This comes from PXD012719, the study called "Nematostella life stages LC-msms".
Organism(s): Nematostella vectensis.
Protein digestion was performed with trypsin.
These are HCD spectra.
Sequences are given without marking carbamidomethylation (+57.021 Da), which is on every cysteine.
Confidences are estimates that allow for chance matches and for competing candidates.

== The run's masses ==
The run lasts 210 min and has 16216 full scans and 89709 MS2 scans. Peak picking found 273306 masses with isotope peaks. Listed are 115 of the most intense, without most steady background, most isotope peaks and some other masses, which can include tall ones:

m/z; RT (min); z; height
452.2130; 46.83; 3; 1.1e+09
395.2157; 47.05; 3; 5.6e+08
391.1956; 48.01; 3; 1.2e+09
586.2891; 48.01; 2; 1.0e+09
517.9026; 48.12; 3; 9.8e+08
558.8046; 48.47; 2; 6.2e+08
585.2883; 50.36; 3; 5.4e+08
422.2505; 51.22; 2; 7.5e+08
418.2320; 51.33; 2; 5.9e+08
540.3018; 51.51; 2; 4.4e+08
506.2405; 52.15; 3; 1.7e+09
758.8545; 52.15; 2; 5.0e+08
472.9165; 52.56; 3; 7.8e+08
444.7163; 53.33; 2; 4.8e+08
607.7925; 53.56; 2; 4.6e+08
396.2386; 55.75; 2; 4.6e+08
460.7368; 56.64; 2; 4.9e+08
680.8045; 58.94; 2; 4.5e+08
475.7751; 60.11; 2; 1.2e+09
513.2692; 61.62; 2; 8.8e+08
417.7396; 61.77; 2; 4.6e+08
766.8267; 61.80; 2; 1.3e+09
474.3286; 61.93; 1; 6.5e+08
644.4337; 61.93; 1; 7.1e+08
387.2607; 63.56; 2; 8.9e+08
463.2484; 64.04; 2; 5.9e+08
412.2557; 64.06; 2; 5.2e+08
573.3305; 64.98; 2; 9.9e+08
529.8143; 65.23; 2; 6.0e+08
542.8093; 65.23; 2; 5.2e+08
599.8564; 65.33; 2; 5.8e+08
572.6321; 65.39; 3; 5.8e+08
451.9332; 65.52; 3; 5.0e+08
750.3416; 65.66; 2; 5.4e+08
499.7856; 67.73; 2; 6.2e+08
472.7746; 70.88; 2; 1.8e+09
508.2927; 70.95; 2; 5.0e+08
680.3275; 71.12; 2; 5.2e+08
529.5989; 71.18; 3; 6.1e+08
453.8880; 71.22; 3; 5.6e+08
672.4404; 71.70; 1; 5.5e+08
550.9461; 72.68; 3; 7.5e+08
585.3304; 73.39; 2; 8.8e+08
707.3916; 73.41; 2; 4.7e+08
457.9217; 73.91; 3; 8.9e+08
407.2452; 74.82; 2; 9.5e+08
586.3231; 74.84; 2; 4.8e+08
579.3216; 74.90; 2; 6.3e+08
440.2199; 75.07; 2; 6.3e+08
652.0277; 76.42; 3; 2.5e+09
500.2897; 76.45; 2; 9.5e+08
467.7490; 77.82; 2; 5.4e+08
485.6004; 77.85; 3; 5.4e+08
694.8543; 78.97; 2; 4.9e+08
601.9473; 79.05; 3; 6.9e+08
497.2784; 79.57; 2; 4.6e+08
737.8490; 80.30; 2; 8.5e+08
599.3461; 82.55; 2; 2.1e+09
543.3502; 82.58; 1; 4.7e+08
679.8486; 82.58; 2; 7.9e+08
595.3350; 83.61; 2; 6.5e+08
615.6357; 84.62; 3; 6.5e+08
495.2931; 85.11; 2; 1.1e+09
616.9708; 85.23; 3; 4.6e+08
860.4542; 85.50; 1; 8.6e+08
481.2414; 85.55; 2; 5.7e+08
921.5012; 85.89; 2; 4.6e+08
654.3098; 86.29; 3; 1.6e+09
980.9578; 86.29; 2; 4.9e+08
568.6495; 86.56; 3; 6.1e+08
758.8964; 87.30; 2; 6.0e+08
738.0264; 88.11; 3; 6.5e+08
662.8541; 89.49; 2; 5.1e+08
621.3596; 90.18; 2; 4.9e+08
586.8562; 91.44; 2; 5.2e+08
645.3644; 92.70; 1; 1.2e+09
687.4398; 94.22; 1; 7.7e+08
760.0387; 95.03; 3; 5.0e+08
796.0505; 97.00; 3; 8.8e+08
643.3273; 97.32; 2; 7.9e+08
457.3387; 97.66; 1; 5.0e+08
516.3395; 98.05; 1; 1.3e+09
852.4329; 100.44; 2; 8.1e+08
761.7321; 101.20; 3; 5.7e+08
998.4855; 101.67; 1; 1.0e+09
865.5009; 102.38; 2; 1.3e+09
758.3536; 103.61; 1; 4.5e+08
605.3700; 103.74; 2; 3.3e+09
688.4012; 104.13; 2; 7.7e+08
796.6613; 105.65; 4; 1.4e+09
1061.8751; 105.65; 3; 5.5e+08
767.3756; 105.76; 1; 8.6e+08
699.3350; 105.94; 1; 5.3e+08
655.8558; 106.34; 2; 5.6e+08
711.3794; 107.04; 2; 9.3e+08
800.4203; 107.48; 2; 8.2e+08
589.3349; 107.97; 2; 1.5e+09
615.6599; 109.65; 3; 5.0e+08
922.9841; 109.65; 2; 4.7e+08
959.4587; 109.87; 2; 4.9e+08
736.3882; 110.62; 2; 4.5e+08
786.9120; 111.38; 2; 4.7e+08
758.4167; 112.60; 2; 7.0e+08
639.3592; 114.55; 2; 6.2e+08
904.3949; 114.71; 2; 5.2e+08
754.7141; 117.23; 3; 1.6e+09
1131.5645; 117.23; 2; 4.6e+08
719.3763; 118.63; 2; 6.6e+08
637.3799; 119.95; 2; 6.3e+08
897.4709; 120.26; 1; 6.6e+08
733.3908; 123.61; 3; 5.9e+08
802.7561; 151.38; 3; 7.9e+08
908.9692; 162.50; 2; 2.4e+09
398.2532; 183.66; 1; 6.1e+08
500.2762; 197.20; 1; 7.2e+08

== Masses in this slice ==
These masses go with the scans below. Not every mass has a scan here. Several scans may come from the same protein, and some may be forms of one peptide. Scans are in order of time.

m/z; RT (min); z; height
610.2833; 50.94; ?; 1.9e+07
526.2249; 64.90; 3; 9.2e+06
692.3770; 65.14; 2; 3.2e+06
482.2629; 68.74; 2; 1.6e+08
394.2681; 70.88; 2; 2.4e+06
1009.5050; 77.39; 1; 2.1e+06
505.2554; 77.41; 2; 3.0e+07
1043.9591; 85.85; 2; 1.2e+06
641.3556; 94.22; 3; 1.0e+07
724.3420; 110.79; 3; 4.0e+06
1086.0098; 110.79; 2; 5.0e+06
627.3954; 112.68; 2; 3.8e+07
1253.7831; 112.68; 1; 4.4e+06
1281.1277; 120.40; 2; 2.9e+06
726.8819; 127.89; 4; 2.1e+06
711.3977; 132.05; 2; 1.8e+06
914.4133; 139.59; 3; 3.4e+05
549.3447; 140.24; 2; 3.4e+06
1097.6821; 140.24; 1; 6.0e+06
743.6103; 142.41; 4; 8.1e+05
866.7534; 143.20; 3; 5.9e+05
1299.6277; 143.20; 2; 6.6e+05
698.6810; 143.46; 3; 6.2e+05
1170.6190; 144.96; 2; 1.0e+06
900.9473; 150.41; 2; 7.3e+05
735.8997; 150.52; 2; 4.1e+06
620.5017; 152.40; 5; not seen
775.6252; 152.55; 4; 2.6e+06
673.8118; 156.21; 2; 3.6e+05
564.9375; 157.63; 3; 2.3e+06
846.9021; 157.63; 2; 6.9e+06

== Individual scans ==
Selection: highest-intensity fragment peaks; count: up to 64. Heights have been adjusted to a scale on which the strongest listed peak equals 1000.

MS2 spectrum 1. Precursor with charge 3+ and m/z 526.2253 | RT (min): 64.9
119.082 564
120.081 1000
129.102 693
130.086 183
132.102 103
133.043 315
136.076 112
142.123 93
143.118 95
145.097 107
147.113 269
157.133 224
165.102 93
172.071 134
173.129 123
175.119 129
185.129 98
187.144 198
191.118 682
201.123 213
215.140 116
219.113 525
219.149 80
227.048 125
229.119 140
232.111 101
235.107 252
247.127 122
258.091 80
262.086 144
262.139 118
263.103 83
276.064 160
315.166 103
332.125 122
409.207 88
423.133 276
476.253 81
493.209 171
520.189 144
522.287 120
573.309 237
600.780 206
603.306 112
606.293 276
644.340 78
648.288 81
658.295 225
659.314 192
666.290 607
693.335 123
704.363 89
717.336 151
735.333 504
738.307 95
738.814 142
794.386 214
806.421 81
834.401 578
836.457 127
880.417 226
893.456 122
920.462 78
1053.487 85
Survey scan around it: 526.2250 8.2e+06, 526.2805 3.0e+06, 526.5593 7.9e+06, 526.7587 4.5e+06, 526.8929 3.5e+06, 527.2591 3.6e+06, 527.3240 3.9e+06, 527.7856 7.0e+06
Suggested sequence: not identified

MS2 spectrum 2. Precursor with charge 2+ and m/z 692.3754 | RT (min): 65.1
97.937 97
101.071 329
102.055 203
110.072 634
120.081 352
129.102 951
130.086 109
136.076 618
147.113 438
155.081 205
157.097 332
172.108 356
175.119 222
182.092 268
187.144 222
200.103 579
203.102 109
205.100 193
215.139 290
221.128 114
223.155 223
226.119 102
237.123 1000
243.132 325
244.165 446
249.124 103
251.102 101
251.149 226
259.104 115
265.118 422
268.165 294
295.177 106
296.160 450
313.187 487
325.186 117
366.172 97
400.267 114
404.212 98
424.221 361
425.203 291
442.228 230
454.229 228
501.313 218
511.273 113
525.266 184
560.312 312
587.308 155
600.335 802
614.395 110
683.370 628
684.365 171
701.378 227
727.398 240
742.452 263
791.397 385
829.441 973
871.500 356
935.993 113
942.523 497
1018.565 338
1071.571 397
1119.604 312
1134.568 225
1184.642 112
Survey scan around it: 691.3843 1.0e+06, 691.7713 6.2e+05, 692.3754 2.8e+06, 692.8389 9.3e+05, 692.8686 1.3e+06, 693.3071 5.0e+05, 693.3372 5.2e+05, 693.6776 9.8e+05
Suggested sequence: QAIELGATPVQEK, 99%
Source protein: SEC7 domain-containing protein (NEMVEDRAFT_v1g102625, A7S350)
Ions assigned: a1 101.07, Imm-E 102.06, y1-H2O 129.10, y1-NH3 130.09, y1 147.11, a2 172.11, b2-H2O 182.09, b2 200.10, int IE-CO 215.14, int IE 243.13, b3-H2O 295.18, b3-NH3 296.16, b3 313.19, int PVQ 325.19, y3 404.21, b4-H2O 424.22, b4-NH3 425.20, b4 442.23, int PVQE 454.23, y5 600.34, b7 683.37, y6 701.38, y8 829.44, y9 942.52, y10 1071.57, y11 1184.64

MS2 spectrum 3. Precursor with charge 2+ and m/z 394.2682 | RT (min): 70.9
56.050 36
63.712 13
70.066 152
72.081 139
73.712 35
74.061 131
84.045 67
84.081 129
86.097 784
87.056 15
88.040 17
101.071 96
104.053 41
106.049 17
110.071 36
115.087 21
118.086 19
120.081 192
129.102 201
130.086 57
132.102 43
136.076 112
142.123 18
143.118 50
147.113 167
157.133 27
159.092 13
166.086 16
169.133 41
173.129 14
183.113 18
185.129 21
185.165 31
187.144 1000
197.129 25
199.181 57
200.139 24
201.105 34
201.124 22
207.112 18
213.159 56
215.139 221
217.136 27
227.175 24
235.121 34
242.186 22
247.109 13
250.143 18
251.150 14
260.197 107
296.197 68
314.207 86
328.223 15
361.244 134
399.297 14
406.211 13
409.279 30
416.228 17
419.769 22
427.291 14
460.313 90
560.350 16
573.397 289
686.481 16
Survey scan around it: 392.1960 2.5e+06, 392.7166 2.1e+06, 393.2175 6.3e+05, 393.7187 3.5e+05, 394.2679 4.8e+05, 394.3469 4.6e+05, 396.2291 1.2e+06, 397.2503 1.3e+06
Suggested sequence: TLLVTLK, 95%
Source protein: Serine/threonine-protein phosphatase (NEMVEDRAFT_v1g195622, A7T2Q5)
Ions assigned: Imm-V 72.08, a1 74.06, Imm-K-NH3 84.08, Imm-L/I 86.10, y1-H2O 129.10, y1-NH3 130.09, y1 147.11, int VT-CO 173.13, int VT-H2O 183.11, int LV-CO 185.17, a2 187.14, b2-H2O 197.13, int LL-CO 199.18, int VT 201.12, int LV 213.16, b2 215.14, int LL 227.18, y2-H2O 242.19, y2 260.20, int LVT-H2O 296.20, int LVT 314.21, b3 328.22, y3 361.24, a4 399.30, b4-H2O 409.28, b4 427.29, y4 460.31, y5 573.40, y6 686.48

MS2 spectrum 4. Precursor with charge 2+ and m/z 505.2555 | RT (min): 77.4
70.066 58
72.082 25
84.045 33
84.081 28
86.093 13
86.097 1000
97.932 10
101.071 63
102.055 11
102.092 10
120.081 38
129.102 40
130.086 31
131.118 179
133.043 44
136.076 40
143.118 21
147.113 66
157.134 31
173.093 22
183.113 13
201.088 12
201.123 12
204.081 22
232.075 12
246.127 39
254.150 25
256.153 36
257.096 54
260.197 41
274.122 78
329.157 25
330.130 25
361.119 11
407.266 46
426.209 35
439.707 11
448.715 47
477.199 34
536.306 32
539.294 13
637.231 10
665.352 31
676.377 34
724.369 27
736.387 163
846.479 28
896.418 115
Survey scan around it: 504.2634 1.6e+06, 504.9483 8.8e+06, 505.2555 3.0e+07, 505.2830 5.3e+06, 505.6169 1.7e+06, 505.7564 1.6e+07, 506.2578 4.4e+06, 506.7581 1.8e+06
Suggested sequence: ICAEEFLK, 99%
Source protein: Actin-related protein 2/3 complex subunit 4 (NEMVEDRAFT_v1g236559, A7RRG4)
Ions assigned: Imm-E-H2O 84.05, Imm-K-NH3 84.08, Imm-L/I 86.10, Imm-E 102.06, Imm-F 120.08, y1-H2O 129.10, y1-NH3 130.09, Imm-C(cam) 133.04, y1 147.11, int AE-CO 173.09, int AE 201.09, int CA-CO 204.08, int CA 232.08, a2 246.13, y2 260.20, b2 274.12, int AEE 330.13, int CAE 361.12, y3 407.27, y7-H2O(2+) 439.71, y7(2+) 448.72, int AEEF 477.20, y4 536.31, y5 665.35, y6 736.39, y7 896.42

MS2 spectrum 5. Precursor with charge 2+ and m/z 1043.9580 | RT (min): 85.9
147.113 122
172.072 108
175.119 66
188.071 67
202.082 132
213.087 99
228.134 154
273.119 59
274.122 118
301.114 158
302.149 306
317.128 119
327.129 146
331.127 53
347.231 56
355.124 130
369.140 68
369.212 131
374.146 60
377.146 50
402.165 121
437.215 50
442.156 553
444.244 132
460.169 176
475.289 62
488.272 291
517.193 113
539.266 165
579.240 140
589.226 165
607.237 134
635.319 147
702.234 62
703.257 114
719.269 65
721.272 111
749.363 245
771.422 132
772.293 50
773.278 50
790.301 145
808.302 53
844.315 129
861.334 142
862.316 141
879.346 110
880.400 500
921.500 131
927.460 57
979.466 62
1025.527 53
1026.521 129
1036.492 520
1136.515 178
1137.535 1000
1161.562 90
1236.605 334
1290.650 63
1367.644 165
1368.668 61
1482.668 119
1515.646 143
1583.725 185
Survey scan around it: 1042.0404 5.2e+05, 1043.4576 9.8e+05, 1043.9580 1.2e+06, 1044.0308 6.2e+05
Suggested sequence: MANGETDMVTGVMNCQSIK selected as M+1, 99%
Source protein: Uncharacterized protein (NEMVEDRAFT_v1g88221, A7RNI7)
Ions assigned: y1 147.11, int NGE 301.11, b3 317.13, y3 347.23, b4 374.15, y4 475.29, y5 635.32, b7-NH3 702.23, b7 719.27, y6 749.36, y7 880.40, y8 979.47, y9 1036.49, y10 1137.54, y11 1236.61, y12 1367.64, y13 1482.67, y14 1583.73

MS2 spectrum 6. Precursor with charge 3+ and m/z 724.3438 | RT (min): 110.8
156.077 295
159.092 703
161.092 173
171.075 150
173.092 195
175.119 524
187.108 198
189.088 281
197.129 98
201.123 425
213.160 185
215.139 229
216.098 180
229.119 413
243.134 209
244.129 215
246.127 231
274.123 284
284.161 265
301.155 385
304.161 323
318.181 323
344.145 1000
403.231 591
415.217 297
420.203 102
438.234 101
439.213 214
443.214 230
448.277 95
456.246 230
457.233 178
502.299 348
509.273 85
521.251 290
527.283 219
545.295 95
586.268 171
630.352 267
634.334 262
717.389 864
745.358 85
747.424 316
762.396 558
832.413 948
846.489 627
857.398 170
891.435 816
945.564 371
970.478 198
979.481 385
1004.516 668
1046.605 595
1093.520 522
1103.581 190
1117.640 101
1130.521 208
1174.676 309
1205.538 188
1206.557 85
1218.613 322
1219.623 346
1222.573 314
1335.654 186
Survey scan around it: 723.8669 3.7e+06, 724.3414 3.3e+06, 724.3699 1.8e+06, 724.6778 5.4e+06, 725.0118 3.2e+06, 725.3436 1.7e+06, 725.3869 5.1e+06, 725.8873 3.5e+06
Suggested sequence: STLTAAMCLENFDSQVVER, 99%
Source protein: Actin-related protein 2/3 complex subunit 4 (NEMVEDRAFT_v1g236559, A7RRG4)
Ions assigned: a2 161.09, b2-H2O 171.08, y1 175.12, b2 189.09, int TAA 244.13, int AAM 274.12, b3-H2O 284.16, y2 304.16, y3 403.23, b5-H2O 456.25, y4 502.30, b6-H2O 527.28, b6 545.30, y5 630.35, y6 717.39, y7 832.41, y8 979.48, y9 1093.52, y10-NH3 1205.54, y10 1222.57, y11 1335.65

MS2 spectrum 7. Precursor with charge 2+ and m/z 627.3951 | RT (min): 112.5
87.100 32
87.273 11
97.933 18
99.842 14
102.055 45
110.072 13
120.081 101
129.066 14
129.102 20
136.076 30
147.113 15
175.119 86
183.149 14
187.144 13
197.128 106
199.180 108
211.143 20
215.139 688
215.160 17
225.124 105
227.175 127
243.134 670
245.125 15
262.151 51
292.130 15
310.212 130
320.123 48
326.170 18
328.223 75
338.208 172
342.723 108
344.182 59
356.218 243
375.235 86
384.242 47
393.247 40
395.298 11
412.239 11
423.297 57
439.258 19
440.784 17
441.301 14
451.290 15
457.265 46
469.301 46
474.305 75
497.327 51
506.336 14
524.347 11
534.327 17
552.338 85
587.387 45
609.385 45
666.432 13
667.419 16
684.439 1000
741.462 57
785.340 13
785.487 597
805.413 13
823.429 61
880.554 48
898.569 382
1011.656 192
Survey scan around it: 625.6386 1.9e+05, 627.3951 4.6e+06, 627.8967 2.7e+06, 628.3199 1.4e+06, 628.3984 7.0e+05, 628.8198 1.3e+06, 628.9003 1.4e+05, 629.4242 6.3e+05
Suggested sequence: ELLLTPLVISR, 99%
Source protein: Actin-related protein 2/3 complex subunit 4 (NEMVEDRAFT_v1g236559, A7RRG4)
Ions assigned: a1 102.06, y1 175.12, int PL-CO 183.15, int LL-CO 199.18, int PL 211.14, a2 215.14, b2-H2O 225.12, int LL 227.18, b2 243.13, y2-NH3 245.13, y2 262.15, int PLV 310.21, a3 328.22, b3-H2O 338.21, y6(2+) 342.72, b3 356.22, y3 375.24, y7-H2O(2+) 384.24, y7(2+) 393.25, int PLVI 423.30, y8-H2O(2+) 440.78, b4-H2O 451.29, b4 469.30, y4 474.31, y9-H2O(2+) 497.33, y9(2+) 506.34, b5-H2O 552.34, y5 587.39, y6-H2O 666.43, y6-NH3 667.42, y6 684.44, y7 785.49, y8-H2O 880.55, y8 898.57, y9 1011.66

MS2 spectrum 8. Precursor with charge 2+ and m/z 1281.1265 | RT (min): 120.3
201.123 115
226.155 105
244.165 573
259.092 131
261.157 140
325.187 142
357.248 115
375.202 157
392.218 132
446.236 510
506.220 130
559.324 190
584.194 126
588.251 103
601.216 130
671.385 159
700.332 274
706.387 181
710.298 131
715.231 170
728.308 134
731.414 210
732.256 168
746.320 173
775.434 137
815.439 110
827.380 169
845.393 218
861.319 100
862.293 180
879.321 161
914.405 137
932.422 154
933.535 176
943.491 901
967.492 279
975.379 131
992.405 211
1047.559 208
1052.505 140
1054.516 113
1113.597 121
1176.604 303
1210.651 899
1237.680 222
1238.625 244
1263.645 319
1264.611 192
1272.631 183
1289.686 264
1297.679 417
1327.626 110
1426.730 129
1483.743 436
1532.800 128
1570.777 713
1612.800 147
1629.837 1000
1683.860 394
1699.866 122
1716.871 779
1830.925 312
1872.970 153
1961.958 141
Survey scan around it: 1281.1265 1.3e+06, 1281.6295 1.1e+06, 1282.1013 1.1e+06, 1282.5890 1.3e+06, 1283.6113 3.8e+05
Suggested sequence: SLEEETGVSPGWIENGGLFIANNK, 99%
Source protein: Sarcosine dehydrogenase, mitochondrial (NEMVEDRAFT_v1g174872, A7SVT6)
Ions assigned: b2 201.12, y2 261.16, y3 375.20, y4 446.24, y5 559.32, b5 588.25, y6 706.39, b7-H2O 728.31, b7 746.32, b8-H2O 827.38, b8 845.39, b9-H2O 914.41, b9 932.42, y10 1047.56, y11 1176.60, p-NH3(2+) 1272.63, y12 1289.69, y14 1532.80, y15-NH3 1612.80, y15 1629.84, y16-NH3 1699.87, y16 1716.87, y18 1872.97

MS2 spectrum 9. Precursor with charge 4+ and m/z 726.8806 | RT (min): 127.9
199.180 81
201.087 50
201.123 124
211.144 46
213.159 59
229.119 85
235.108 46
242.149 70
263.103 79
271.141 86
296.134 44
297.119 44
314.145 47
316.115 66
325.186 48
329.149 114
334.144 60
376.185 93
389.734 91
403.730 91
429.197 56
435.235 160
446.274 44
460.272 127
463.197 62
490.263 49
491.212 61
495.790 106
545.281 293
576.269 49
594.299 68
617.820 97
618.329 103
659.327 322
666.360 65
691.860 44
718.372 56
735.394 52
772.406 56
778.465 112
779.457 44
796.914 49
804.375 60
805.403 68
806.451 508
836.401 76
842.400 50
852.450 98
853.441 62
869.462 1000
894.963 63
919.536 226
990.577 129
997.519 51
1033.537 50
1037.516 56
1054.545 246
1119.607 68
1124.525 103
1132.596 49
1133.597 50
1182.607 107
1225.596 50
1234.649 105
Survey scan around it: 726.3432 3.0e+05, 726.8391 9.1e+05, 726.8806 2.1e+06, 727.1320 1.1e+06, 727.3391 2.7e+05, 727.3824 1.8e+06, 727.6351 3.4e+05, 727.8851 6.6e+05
Suggested sequence: AIDRGPPVLAEDFLDIQGQPINPWSR, 99%
Source protein: Vacuolar proton pump subunit B (NEMVEDRAFT_v1g99968, A7S0L1)
Ions assigned: int AE 201.09, int ID-CO 201.12, int PI 211.14, int VL 213.16, int ID 229.12, int DF-CO 235.11, int IQ 242.15, int DF 263.10, int QGQ 314.15, int AED 316.12, int PIN 325.19, int DFL 376.19, b8(2+) 403.73, int LAED 429.20, y7(2+) 435.24, b9(2+) 460.27, y8-H2O(2+) 490.26, int DFLD 491.21, b10(2+) 495.79, y4 545.28, b12(2+) 617.82, y5 659.33, y6 772.41, b15(2+) 805.40, b8 806.45, b16-NH3(2+) 853.44, y7 869.46, b9 919.54, b10 990.58, y8 997.52, y9-NH3 1037.52, y9 1054.55, b11 1119.61, y10 1182.61, b12 1234.65

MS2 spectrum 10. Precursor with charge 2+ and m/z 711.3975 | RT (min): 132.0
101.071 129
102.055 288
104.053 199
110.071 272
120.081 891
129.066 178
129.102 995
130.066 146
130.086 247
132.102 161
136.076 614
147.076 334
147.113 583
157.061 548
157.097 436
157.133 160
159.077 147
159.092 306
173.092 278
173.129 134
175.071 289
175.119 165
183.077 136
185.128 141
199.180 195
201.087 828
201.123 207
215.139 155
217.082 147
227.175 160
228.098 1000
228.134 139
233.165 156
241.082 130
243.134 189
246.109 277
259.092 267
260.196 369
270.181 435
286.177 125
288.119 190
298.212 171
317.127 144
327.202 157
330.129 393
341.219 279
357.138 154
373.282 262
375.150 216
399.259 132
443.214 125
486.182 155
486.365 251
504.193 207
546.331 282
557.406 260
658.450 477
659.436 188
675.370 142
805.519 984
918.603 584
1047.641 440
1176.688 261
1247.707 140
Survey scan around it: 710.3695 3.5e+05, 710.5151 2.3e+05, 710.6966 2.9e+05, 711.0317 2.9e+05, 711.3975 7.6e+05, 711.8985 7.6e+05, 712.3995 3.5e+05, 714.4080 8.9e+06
Suggested sequence: SSAEELFTALLIK, 99%
Source protein: SEC7 domain-containing protein (NEMVEDRAFT_v1g102625, A7S350)
Ions assigned: Imm-E 102.06, Imm-F 120.08, y1-H2O 129.10, y1-NH3 130.09, a2 147.08, y1 147.11, b2-H2O 157.06, int AL-CO 157.13, int SA 159.08, int TA 173.09, b2 175.07, int AE-H2O 183.08, int AL 185.13, int LL-CO 199.18, int AE 201.09, int EL-CO 215.14, int LL 227.18, b3-H2O 228.10, int EE-H2O 241.08, int EL 243.13, b3 246.11, int EE 259.09, y2 260.20, int TAL 286.18, int SAE 288.12, int ALL 298.21, int AEE 330.13, b4-H2O 357.14, y3 373.28, b4 375.15, int TALL 399.26, int AEEL 443.21, b5-H2O 486.18, y4 486.37, b5 504.19, y5 557.41, y6 658.45, y7 805.52, y8 918.60, y9 1047.64, y10 1176.69

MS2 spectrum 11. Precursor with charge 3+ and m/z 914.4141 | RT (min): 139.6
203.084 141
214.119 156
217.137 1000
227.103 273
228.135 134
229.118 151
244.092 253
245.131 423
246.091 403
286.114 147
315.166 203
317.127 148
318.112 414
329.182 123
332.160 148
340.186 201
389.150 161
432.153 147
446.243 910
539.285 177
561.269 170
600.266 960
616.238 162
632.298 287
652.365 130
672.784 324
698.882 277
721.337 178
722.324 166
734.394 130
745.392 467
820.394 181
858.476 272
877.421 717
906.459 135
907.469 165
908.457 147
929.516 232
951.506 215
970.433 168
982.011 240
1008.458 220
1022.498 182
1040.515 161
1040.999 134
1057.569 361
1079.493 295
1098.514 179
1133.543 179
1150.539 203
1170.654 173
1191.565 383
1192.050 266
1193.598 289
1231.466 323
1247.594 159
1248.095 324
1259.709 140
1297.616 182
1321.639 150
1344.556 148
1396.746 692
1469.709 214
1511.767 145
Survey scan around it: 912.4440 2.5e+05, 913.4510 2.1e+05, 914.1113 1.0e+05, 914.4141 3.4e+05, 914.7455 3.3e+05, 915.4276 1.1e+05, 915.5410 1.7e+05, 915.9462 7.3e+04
Suggested sequence: GVMDDHEDNFAIVFAAMGVNMETAR selected as M+1, 90%
Source protein: Vacuolar proton pump subunit B (NEMVEDRAFT_v1g99968, A7S0L1)
Ions assigned: b11(2+) 616.24, b12(2+) 672.78, y6 721.34, b13(2+) 722.32, y7 820.39, y8 877.42, y9 1008.46, y10 1079.49, y11 1150.54, b11 1231.47, y12 1297.62, b12 1344.56

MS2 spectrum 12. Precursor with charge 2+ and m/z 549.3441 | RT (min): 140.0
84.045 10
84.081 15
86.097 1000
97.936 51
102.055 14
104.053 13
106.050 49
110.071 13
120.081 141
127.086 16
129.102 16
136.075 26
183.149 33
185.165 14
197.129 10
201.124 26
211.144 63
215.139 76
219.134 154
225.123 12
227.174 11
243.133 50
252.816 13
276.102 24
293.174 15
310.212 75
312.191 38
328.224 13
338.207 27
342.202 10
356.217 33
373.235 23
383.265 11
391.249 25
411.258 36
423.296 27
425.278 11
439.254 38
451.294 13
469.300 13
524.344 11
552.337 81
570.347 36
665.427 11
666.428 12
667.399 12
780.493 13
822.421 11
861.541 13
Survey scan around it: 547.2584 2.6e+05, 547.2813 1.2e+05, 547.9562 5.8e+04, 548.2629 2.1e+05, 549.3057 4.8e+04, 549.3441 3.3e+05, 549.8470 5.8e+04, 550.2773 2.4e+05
Compared with scan 7, this peptide measures about 156.10 Da lighter. Shared peaks include scan 7's b2, b3 and b4. Moved by the same mass: that scan's y2 to 106.05 (y1 here), y3 to 219.13 (y2 here).
Suggested sequence: ELLLTPLVIS, 99%
Source protein: Actin-related protein 2/3 complex subunit 4 (NEMVEDRAFT_v1g236559, A7RRG4)
Ions assigned: Imm-E-H2O 84.05, Imm-L/I 86.10, a1 102.06, y1 106.05, int PL-CO 183.15, y2-H2O 201.12, int PL 211.14, a2 215.14, y2 219.13, b2-H2O 225.12, int LL 227.17, b2 243.13, int PLV 310.21, int LTP 312.19, a3 328.22, b3-H2O 338.21, b3 356.22, int TPLV 411.26, int PLVI 423.30, int LLTP 425.28, b4-H2O 451.29, b4 469.30, b5-H2O 552.34, b5 570.35, b6 667.40, b8-H2O 861.54

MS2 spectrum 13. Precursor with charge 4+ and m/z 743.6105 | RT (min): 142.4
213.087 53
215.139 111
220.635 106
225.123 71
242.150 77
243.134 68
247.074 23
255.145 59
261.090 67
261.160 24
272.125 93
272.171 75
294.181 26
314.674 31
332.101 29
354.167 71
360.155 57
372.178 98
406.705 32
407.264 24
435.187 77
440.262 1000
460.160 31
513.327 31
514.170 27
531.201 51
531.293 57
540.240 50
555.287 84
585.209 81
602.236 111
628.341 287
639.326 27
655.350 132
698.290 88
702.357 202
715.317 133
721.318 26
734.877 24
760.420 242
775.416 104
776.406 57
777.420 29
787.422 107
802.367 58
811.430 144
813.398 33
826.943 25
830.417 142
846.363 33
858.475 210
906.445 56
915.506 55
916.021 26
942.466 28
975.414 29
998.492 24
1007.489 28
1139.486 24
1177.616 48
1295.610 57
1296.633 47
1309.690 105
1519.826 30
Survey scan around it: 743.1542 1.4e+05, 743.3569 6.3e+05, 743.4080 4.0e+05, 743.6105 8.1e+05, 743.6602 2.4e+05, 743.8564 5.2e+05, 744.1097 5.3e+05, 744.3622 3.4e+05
Suggested sequence: CGNQAAIMELDDALKYSFLQFDPAPR selected as M+1, 99%
Source protein: Serine/threonine-protein phosphatase (NEMVEDRAFT_v1g195622, A7T2Q5)
Ions assigned: int DP 213.09, int EL-CO 215.14, y4(2+) 220.64, int EL-H2O 225.12, int LQ 242.15, int EL 243.13, y2-NH3 255.15, int ME 261.09, int FL 261.16, y2 272.17, b3 332.10, int FDP 360.16, y7-H2O(2+) 406.71, y4 440.26, b4 460.16, b5-NH3 514.17, b5 531.20, y5 555.29, b6-NH3 585.21, b6 602.24, b7-NH3 698.29, y6 702.36, b7 715.32, y12(2+) 734.88, y7-NH3 813.40, y14(2+) 826.94, y7 830.42, b8 846.36, b9 975.41, y10 1177.62

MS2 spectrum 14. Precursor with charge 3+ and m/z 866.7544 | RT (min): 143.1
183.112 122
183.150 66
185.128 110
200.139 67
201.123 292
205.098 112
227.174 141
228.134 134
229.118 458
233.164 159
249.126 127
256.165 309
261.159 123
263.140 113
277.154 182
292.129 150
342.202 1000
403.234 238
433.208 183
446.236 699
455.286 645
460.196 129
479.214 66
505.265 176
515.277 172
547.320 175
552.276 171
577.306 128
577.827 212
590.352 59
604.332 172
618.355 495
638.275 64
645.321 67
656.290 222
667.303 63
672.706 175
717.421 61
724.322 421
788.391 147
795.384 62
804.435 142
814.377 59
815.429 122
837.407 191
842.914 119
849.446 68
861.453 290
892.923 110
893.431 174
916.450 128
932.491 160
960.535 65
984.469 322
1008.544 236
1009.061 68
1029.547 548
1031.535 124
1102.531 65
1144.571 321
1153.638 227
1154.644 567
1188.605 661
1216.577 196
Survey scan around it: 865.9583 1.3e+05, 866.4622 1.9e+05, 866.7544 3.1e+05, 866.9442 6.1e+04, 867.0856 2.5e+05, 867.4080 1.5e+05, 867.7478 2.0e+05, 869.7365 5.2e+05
Suggested sequence: DLYGTLYSPGDGTIDPAGWASALTR selected as M+1, 90%
Source protein: Sarcosine dehydrogenase, mitochondrial (NEMVEDRAFT_v1g174872, A7SVT6)
Ions assigned: a2 201.12, b2 229.12, y10(2+) 515.28, y5 547.32, y6 618.36, b6-H2O 645.32, y7 804.44, y17(2+) 842.91, y8 861.45, y9 932.49, y10 1029.55, y11 1144.57

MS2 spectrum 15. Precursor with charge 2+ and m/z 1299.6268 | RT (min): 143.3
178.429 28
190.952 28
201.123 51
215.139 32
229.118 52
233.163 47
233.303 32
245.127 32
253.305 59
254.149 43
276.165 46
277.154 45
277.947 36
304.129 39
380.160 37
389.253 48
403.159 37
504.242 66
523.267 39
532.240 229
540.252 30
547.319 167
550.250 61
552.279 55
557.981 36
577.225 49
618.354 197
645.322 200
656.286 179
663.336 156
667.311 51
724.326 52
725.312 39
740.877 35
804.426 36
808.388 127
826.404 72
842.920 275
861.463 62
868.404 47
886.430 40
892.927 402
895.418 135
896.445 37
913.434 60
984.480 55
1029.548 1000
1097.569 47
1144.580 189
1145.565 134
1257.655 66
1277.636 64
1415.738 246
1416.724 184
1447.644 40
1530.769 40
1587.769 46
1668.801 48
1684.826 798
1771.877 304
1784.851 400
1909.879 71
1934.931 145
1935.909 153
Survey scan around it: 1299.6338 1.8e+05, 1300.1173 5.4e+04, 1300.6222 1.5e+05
Suggested sequence: DLYGTLYSPGDGTIDPAGWASALTR selected as M+1, 99%
Source protein: Sarcosine dehydrogenase, mitochondrial (NEMVEDRAFT_v1g174872, A7SVT6)
Ions assigned: a2 201.12, int TL 215.14, b2 229.12, y2 276.17, int LY 277.15, y3 389.25, b5-H2O 532.24, y5 547.32, b5 550.25, y6 618.35, b6-H2O 645.32, b6 663.34, y7 804.43, b7-H2O 808.39, b7 826.40, y17(2+) 842.92, y8 861.46, y18(2+) 886.43, b8-H2O 895.42, b8 913.43, y10 1029.55, y11 1144.58, y12 1257.66, y14 1415.74, y15 1530.77, y16 1587.77, y17 1684.83, y18 1771.88, y19 1934.93

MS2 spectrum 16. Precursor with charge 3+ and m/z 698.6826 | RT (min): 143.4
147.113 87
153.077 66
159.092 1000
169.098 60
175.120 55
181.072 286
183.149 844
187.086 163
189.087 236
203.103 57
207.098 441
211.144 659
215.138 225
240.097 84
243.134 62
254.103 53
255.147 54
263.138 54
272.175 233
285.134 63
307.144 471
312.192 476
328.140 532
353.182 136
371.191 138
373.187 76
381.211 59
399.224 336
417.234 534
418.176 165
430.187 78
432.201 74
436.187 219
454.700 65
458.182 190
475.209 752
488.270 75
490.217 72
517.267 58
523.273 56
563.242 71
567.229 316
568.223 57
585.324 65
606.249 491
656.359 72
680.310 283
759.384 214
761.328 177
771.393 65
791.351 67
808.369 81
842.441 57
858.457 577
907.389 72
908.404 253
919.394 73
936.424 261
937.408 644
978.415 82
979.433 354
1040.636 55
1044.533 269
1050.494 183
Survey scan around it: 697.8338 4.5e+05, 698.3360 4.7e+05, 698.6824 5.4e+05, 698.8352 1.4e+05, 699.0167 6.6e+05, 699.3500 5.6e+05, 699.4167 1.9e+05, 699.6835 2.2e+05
Suggested sequence: TTAKDLEVWIEQLMECK, 99%
Source protein: Serine/threonine-protein phosphatase (NEMVEDRAFT_v1g195622, A7T2Q5)
Ions assigned: y1 147.11, Imm-W 159.09, b2 203.10, y2 307.14, b7-H2O(2+) 371.19, int QLM 373.19, y3-H2O 418.18, y3 436.19, b5 517.27, y4 567.23, y5 680.31, b7 759.38, y6 808.37, b8 858.46, y7-H2O 919.39, y7 937.41, b9 1044.53, y8 1050.49

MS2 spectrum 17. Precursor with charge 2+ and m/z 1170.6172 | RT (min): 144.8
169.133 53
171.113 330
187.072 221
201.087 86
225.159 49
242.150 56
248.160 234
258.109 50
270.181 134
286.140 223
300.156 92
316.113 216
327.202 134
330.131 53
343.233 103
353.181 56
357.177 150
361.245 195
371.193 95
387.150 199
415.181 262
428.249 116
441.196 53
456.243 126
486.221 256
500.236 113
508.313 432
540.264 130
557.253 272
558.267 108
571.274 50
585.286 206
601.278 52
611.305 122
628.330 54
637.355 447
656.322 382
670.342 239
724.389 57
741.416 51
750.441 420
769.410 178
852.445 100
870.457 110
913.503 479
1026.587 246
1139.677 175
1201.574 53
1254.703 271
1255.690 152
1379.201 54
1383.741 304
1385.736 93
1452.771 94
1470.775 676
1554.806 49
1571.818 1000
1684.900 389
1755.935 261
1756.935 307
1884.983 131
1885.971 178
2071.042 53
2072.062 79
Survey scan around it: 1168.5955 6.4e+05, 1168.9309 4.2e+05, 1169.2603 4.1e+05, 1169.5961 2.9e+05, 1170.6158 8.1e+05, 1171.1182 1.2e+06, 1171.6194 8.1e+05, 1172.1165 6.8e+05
Suggested sequence: AVVGEEALTSEDLLYLEFLTK, 99%
Source protein: Vacuolar proton pump subunit B (NEMVEDRAFT_v1g99968, A7S0L1)
Ions assigned: b2 171.11, int GE 187.07, int EA 201.09, y2 248.16, b3 270.18, int VGE 286.14, int GEE 316.11, b4 327.20, int EEA 330.13, y3-H2O 343.23, y3 361.25, int GEEA 387.15, int VGEE 415.18, a5 428.25, b5 456.24, y4 508.31, b6 585.29, a7 628.33, y5 637.36, b7 656.32, a8 741.42, y6 750.44, b8 769.41, b9-H2O 852.45, b9 870.46, y7 913.50, y8 1026.59, y9 1139.68, y10 1254.70, y11 1383.74, y12-H2O 1452.77, y12 1470.78, y13-NH3 1554.81, y13 1571.82, y14 1684.90, y15 1755.94, y15 iso1 1756.94, y16 1884.98, y16 iso1 1885.97, y18 2071.04, y18 iso1 2072.06

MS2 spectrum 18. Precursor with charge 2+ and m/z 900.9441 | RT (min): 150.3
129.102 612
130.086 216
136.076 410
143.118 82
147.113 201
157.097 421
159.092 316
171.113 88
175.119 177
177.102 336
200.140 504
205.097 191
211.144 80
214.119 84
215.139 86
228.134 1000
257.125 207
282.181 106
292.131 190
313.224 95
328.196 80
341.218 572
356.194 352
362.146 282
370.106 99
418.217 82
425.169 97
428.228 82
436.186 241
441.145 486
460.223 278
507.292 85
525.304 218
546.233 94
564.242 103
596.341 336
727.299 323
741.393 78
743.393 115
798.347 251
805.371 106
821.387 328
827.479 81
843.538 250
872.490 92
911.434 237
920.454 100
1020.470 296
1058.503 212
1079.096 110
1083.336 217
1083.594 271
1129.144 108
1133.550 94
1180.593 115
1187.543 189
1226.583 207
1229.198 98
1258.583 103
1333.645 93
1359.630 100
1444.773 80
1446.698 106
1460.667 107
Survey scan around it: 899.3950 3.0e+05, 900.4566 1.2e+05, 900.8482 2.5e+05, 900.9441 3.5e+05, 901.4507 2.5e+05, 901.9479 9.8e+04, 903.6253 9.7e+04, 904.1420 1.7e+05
Suggested sequence: [+43.0058]-LALTTAEFLAYQCEK, 90%
Source protein: Vacuolar proton pump subunit B (NEMVEDRAFT_v1g99968, A7S0L1)
Ions assigned: a1 129.10, y1-NH3 130.09, Imm-Y 136.08, y1 147.11, b1 157.10, a2 200.14, int LT 215.14, b2 228.13, int YQ 292.13, a3 313.22, b3 341.22, y3 436.19, b5-H2O 525.30, y4-H2O 546.23, y4 564.24, b6-H2O 596.34, y5 727.30, b7 743.39, y6 798.35, y7 911.43, y8 1058.50, y9 1187.54, y10 1258.58, y11 1359.63, y12 1460.67

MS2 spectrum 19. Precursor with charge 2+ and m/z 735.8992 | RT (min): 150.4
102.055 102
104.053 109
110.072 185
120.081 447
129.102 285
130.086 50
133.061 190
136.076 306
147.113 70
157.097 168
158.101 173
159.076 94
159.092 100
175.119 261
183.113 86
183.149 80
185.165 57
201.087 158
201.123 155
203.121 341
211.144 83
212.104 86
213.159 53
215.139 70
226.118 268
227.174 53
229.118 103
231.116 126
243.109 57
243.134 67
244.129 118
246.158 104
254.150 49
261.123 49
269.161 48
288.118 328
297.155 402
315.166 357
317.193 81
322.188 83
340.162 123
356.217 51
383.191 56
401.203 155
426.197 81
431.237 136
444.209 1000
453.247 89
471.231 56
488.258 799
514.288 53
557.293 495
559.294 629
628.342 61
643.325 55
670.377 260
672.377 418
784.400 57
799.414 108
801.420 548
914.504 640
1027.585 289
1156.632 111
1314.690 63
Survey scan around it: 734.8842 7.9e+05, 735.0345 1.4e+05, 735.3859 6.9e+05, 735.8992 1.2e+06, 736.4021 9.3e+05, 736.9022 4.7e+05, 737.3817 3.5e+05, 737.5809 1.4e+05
Suggested sequence: unknown

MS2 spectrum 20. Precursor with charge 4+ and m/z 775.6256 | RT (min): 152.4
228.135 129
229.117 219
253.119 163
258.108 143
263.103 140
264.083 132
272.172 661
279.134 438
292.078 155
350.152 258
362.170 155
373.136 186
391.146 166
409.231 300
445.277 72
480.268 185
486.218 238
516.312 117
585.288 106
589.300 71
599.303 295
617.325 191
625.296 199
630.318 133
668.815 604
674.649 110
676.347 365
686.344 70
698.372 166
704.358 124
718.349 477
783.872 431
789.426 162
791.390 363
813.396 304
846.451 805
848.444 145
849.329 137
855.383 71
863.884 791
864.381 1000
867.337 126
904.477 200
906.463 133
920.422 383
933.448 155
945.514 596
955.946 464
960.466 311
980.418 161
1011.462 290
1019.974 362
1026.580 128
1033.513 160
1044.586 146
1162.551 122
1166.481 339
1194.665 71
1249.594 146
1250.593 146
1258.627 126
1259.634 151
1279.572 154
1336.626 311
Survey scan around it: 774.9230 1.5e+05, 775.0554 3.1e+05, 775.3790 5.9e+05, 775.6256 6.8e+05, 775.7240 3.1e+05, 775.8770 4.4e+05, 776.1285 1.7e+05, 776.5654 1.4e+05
Suggested sequence: LDGEAIVDFVQALCMVSSEELSSHAHPR selected as M+2, 99%
Source protein: SEC7 domain-containing protein (NEMVEDRAFT_v1g102625, A7S350)
Ions assigned: int VQ 228.14, b2 229.12, int GEA 258.11, int DF 263.10, int CM-CO 264.08, y2 272.17, int CM 292.08, int VDF 362.17, int DGEA 373.14, int CMV 391.15, y3 409.23, y4 480.27, b5 486.22, b6 599.30, y5 617.33, y11(2+) 625.30, y12(2+) 668.82, y6-H2O 686.34, b7 698.37, y6 704.36, y13(2+) 718.35, y14(2+) 783.87, y7 791.39, b8 813.40, y15-NH3(2+) 855.38, y15(2+) 863.88, y15(2+) iso1 864.38, y8 904.48, y16(2+) 920.42, y17(2+) 955.95, b9 960.47, y18-NH3(2+) 1011.46, y18(2+) 1019.97, y9 1033.51, y10 1162.55, y11 1249.59, y11 iso1 1250.59, b12 1258.63, b12 iso1 1259.63, y12 1336.63

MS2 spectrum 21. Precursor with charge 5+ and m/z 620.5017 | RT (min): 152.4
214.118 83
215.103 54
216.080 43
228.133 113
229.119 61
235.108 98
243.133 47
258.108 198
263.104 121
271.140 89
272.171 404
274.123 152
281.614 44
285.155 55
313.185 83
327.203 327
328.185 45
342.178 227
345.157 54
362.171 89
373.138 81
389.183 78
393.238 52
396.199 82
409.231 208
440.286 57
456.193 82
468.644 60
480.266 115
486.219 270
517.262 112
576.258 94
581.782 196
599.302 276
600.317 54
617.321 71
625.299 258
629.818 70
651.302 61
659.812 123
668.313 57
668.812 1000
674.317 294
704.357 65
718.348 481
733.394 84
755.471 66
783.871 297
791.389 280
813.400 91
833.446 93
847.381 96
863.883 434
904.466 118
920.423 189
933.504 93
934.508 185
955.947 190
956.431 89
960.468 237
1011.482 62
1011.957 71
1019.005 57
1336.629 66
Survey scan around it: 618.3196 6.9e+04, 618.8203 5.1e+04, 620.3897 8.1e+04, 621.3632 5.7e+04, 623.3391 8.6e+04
Suggested sequence: LDGEAIVDFVQALCMVSSEELSSHAHPR selected as M+1, 99%
Source protein: SEC7 domain-containing protein (NEMVEDRAFT_v1g102625, A7S350)
Ions assigned: int VD 215.10, int VQ 228.13, b2 229.12, int DF-CO 235.11, int EL 243.13, int GEA 258.11, int DF 263.10, y2 272.17, int LC 274.12, int QAL 313.19, int IVD 328.19, int ALC 345.16, int VDF 362.17, int DGEA 373.14, y7(2+) 396.20, y3 409.23, y4 480.27, b5 486.22, y9(2+) 517.26, y15(3+) 576.26, y10(2+) 581.78, b6 599.30, y5 617.32, y11(2+) 625.30, y12-H2O(2+) 659.81, y12(2+) 668.81, y6 704.36, y13(2+) 718.35, y14(2+) 783.87, y7 791.39, b8 813.40, y15(2+) 863.88, y8 904.47, y16(2+) 920.42, y17(2+) 955.95, b9 960.47, y12 1336.63

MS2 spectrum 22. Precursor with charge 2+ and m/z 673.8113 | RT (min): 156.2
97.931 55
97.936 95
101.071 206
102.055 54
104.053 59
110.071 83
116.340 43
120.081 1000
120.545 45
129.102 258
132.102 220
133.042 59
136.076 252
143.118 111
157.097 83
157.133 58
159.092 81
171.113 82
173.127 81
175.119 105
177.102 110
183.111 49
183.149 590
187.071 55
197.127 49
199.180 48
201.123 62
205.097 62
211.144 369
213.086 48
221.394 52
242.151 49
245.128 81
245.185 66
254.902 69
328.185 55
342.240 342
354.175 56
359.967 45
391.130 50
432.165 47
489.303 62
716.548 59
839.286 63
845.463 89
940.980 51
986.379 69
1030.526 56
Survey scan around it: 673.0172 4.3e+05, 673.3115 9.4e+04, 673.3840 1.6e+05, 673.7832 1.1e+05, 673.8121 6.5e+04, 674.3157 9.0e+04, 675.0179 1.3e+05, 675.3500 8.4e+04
Suggested sequence: not identified

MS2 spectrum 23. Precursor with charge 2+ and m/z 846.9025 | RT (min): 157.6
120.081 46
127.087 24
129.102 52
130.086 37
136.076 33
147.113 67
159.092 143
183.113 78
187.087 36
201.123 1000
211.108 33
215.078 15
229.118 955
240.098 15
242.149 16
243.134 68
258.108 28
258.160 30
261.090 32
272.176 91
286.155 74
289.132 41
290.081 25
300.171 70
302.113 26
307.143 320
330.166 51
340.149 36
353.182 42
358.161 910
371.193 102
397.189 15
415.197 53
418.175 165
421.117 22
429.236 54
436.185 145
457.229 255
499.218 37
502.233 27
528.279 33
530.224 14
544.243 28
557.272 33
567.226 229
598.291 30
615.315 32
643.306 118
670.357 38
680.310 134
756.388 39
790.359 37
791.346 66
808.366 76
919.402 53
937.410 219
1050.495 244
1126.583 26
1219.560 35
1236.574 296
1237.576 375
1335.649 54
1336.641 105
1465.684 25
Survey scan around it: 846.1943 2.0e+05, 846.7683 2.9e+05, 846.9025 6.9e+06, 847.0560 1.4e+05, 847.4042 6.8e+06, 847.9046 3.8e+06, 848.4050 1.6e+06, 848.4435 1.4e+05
Relative to scan 16, the neutral mass is about 401.24 Da lighter. Shared peaks include scan 16's y1, y2, y3, y4, y5, y6, y7 and y8. Moved by the same mass: that scan's b8 to 457.23 (b4 here), b9 to 643.31 (b5 here).
Suggested sequence: DLEVWIEQLMECK, 99%
Source protein: Serine/threonine-protein phosphatase (NEMVEDRAFT_v1g195622, A7T2Q5)
Ions assigned: y1-H2O 129.10, y1-NH3 130.09, y1 147.11, Imm-W 159.09, a2 201.12, b2-H2O 211.11, b2 229.12, int EQ-H2O 240.10, int QL 242.15, int LE 243.13, int EQ 258.11, int VW-CO 258.16, int ME 261.09, int WI-CO 272.18, int VW 286.16, y2-H2O 289.13, int EC 290.08, int WI 300.17, y2 307.14, a3 330.17, b3-H2O 340.15, int IEQ-H2O 353.18, b3 358.16, int IEQ 371.19, int EVW-H2O 397.19, int EVW 415.20, y3-H2O 418.18, a4 429.24, y3 436.19, b4 457.23, int EQLM 502.23, int LEVW 528.28, int WIEQ 557.27, y4 567.23, a5 615.32, b5 643.31, y5 680.31, b6 756.39, y6-H2O 790.36, y6-NH3 791.35, y6 808.37, y7-H2O 919.40, y7 937.41, y8 1050.50, b9 1126.58, y9 1236.57, y9 iso1 1237.58, y10 1335.65

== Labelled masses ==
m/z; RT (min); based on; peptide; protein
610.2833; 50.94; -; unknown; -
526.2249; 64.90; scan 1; unknown; -
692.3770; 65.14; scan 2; QAIELGATPVQEK; SEC7 domain-containing protein (A7S350)
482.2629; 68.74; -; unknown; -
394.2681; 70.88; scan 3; TLLVTLK; Serine/threonine-protein phosphatase (A7T2Q5)
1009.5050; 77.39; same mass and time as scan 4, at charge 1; ICAEEFLK; Actin-related protein 2/3 complex subunit 4 (A7RRG4)
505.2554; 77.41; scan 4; ICAEEFLK; Actin-related protein 2/3 complex subunit 4 (A7RRG4)
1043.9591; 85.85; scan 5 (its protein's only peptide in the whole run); MANGETDMVTGVMNCQSIK selected as M+1; Uncharacterized protein (A7RNI7) (rests on one peptide)
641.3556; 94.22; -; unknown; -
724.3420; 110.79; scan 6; STLTAAMCLENFDSQVVER; Actin-related protein 2/3 complex subunit 4 (A7RRG4)
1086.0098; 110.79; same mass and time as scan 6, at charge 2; STLTAAMCLENFDSQVVER; Actin-related protein 2/3 complex subunit 4 (A7RRG4)
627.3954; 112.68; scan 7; ELLLTPLVISR; Actin-related protein 2/3 complex subunit 4 (A7RRG4)
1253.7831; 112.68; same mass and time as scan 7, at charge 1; ELLLTPLVISR; Actin-related protein 2/3 complex subunit 4 (A7RRG4)
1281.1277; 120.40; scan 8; SLEEETGVSPGWIENGGLFIANNK; Sarcosine dehydrogenase, mitochondrial (A7SVT6)
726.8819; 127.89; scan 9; AIDRGPPVLAEDFLDIQGQPINPWSR; Vacuolar proton pump subunit B (A7S0L1)
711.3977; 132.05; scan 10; SSAEELFTALLIK; SEC7 domain-containing protein (A7S350)
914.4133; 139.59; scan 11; GVMDDHEDNFAIVFAAMGVNMETAR selected as M+1; Vacuolar proton pump subunit B (A7S0L1)
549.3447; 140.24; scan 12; ELLLTPLVIS; Actin-related protein 2/3 complex subunit 4 (A7RRG4)
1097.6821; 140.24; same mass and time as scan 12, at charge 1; ELLLTPLVIS; Actin-related protein 2/3 complex subunit 4 (A7RRG4)
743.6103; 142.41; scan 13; CGNQAAIMELDDALKYSFLQFDPAPR selected as M+1; Serine/threonine-protein phosphatase (A7T2Q5)
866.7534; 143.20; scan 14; DLYGTLYSPGDGTIDPAGWASALTR selected as M+1; Sarcosine dehydrogenase, mitochondrial (A7SVT6)
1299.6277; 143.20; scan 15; DLYGTLYSPGDGTIDPAGWASALTR selected as M+1; Sarcosine dehydrogenase, mitochondrial (A7SVT6)
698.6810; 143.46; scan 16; TTAKDLEVWIEQLMECK; Serine/threonine-protein phosphatase (A7T2Q5)
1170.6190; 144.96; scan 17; AVVGEEALTSEDLLYLEFLTK; Vacuolar proton pump subunit B (A7S0L1)
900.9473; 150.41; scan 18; [+43.0058]-LALTTAEFLAYQCEK; Vacuolar proton pump subunit B (A7S0L1)
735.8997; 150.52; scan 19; unknown; -
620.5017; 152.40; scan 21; LDGEAIVDFVQALCMVSSEELSSHAHPR selected as M+1; SEC7 domain-containing protein (A7S350)
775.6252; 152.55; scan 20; LDGEAIVDFVQALCMVSSEELSSHAHPR selected as M+2; SEC7 domain-containing protein (A7S350)
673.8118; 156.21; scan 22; unknown; -
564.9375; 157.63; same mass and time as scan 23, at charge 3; DLEVWIEQLMECK; Serine/threonine-protein phosphatase (A7T2Q5)
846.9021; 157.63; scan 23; DLEVWIEQLMECK; Serine/threonine-protein phosphatase (A7T2Q5)

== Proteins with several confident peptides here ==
- Scans 2, 10, 20 and 21: 3 peptides of SEC7 domain-containing protein (NEMVEDRAFT_v1g102625, A7S350). These scans cover residues 584-596, 1116-1143 and 1595-1607 of its 1833 residues.
- Scans 3, 13, 16 and 23: 4 peptides of Serine/threonine-protein phosphatase (NEMVEDRAFT_v1g195622, A7T2Q5). These scans cover residues 6-22, 99-105 and 270-295 of its 310 residues.
- Scans 4, 6, 7 and 12: 4 peptides of Actin-related protein 2/3 complex subunit 4 (NEMVEDRAFT_v1g236559, A7RRG4). These scans cover residues 14-32, 45-55 and 159-166 of its 168 residues.
- Scans 8, 14 and 15: 2 peptides of Sarcosine dehydrogenase, mitochondrial (NEMVEDRAFT_v1g174872, A7SVT6). These scans cover residues 130-153 and 192-216 of its 926 residues.
- Scans 9, 11, 17 and 18: 4 peptides of Vacuolar proton pump subunit B (NEMVEDRAFT_v1g99968, A7S0L1). These scans cover residues 119-144, 199-223, 258-272 and 418-438 of its 491 residues.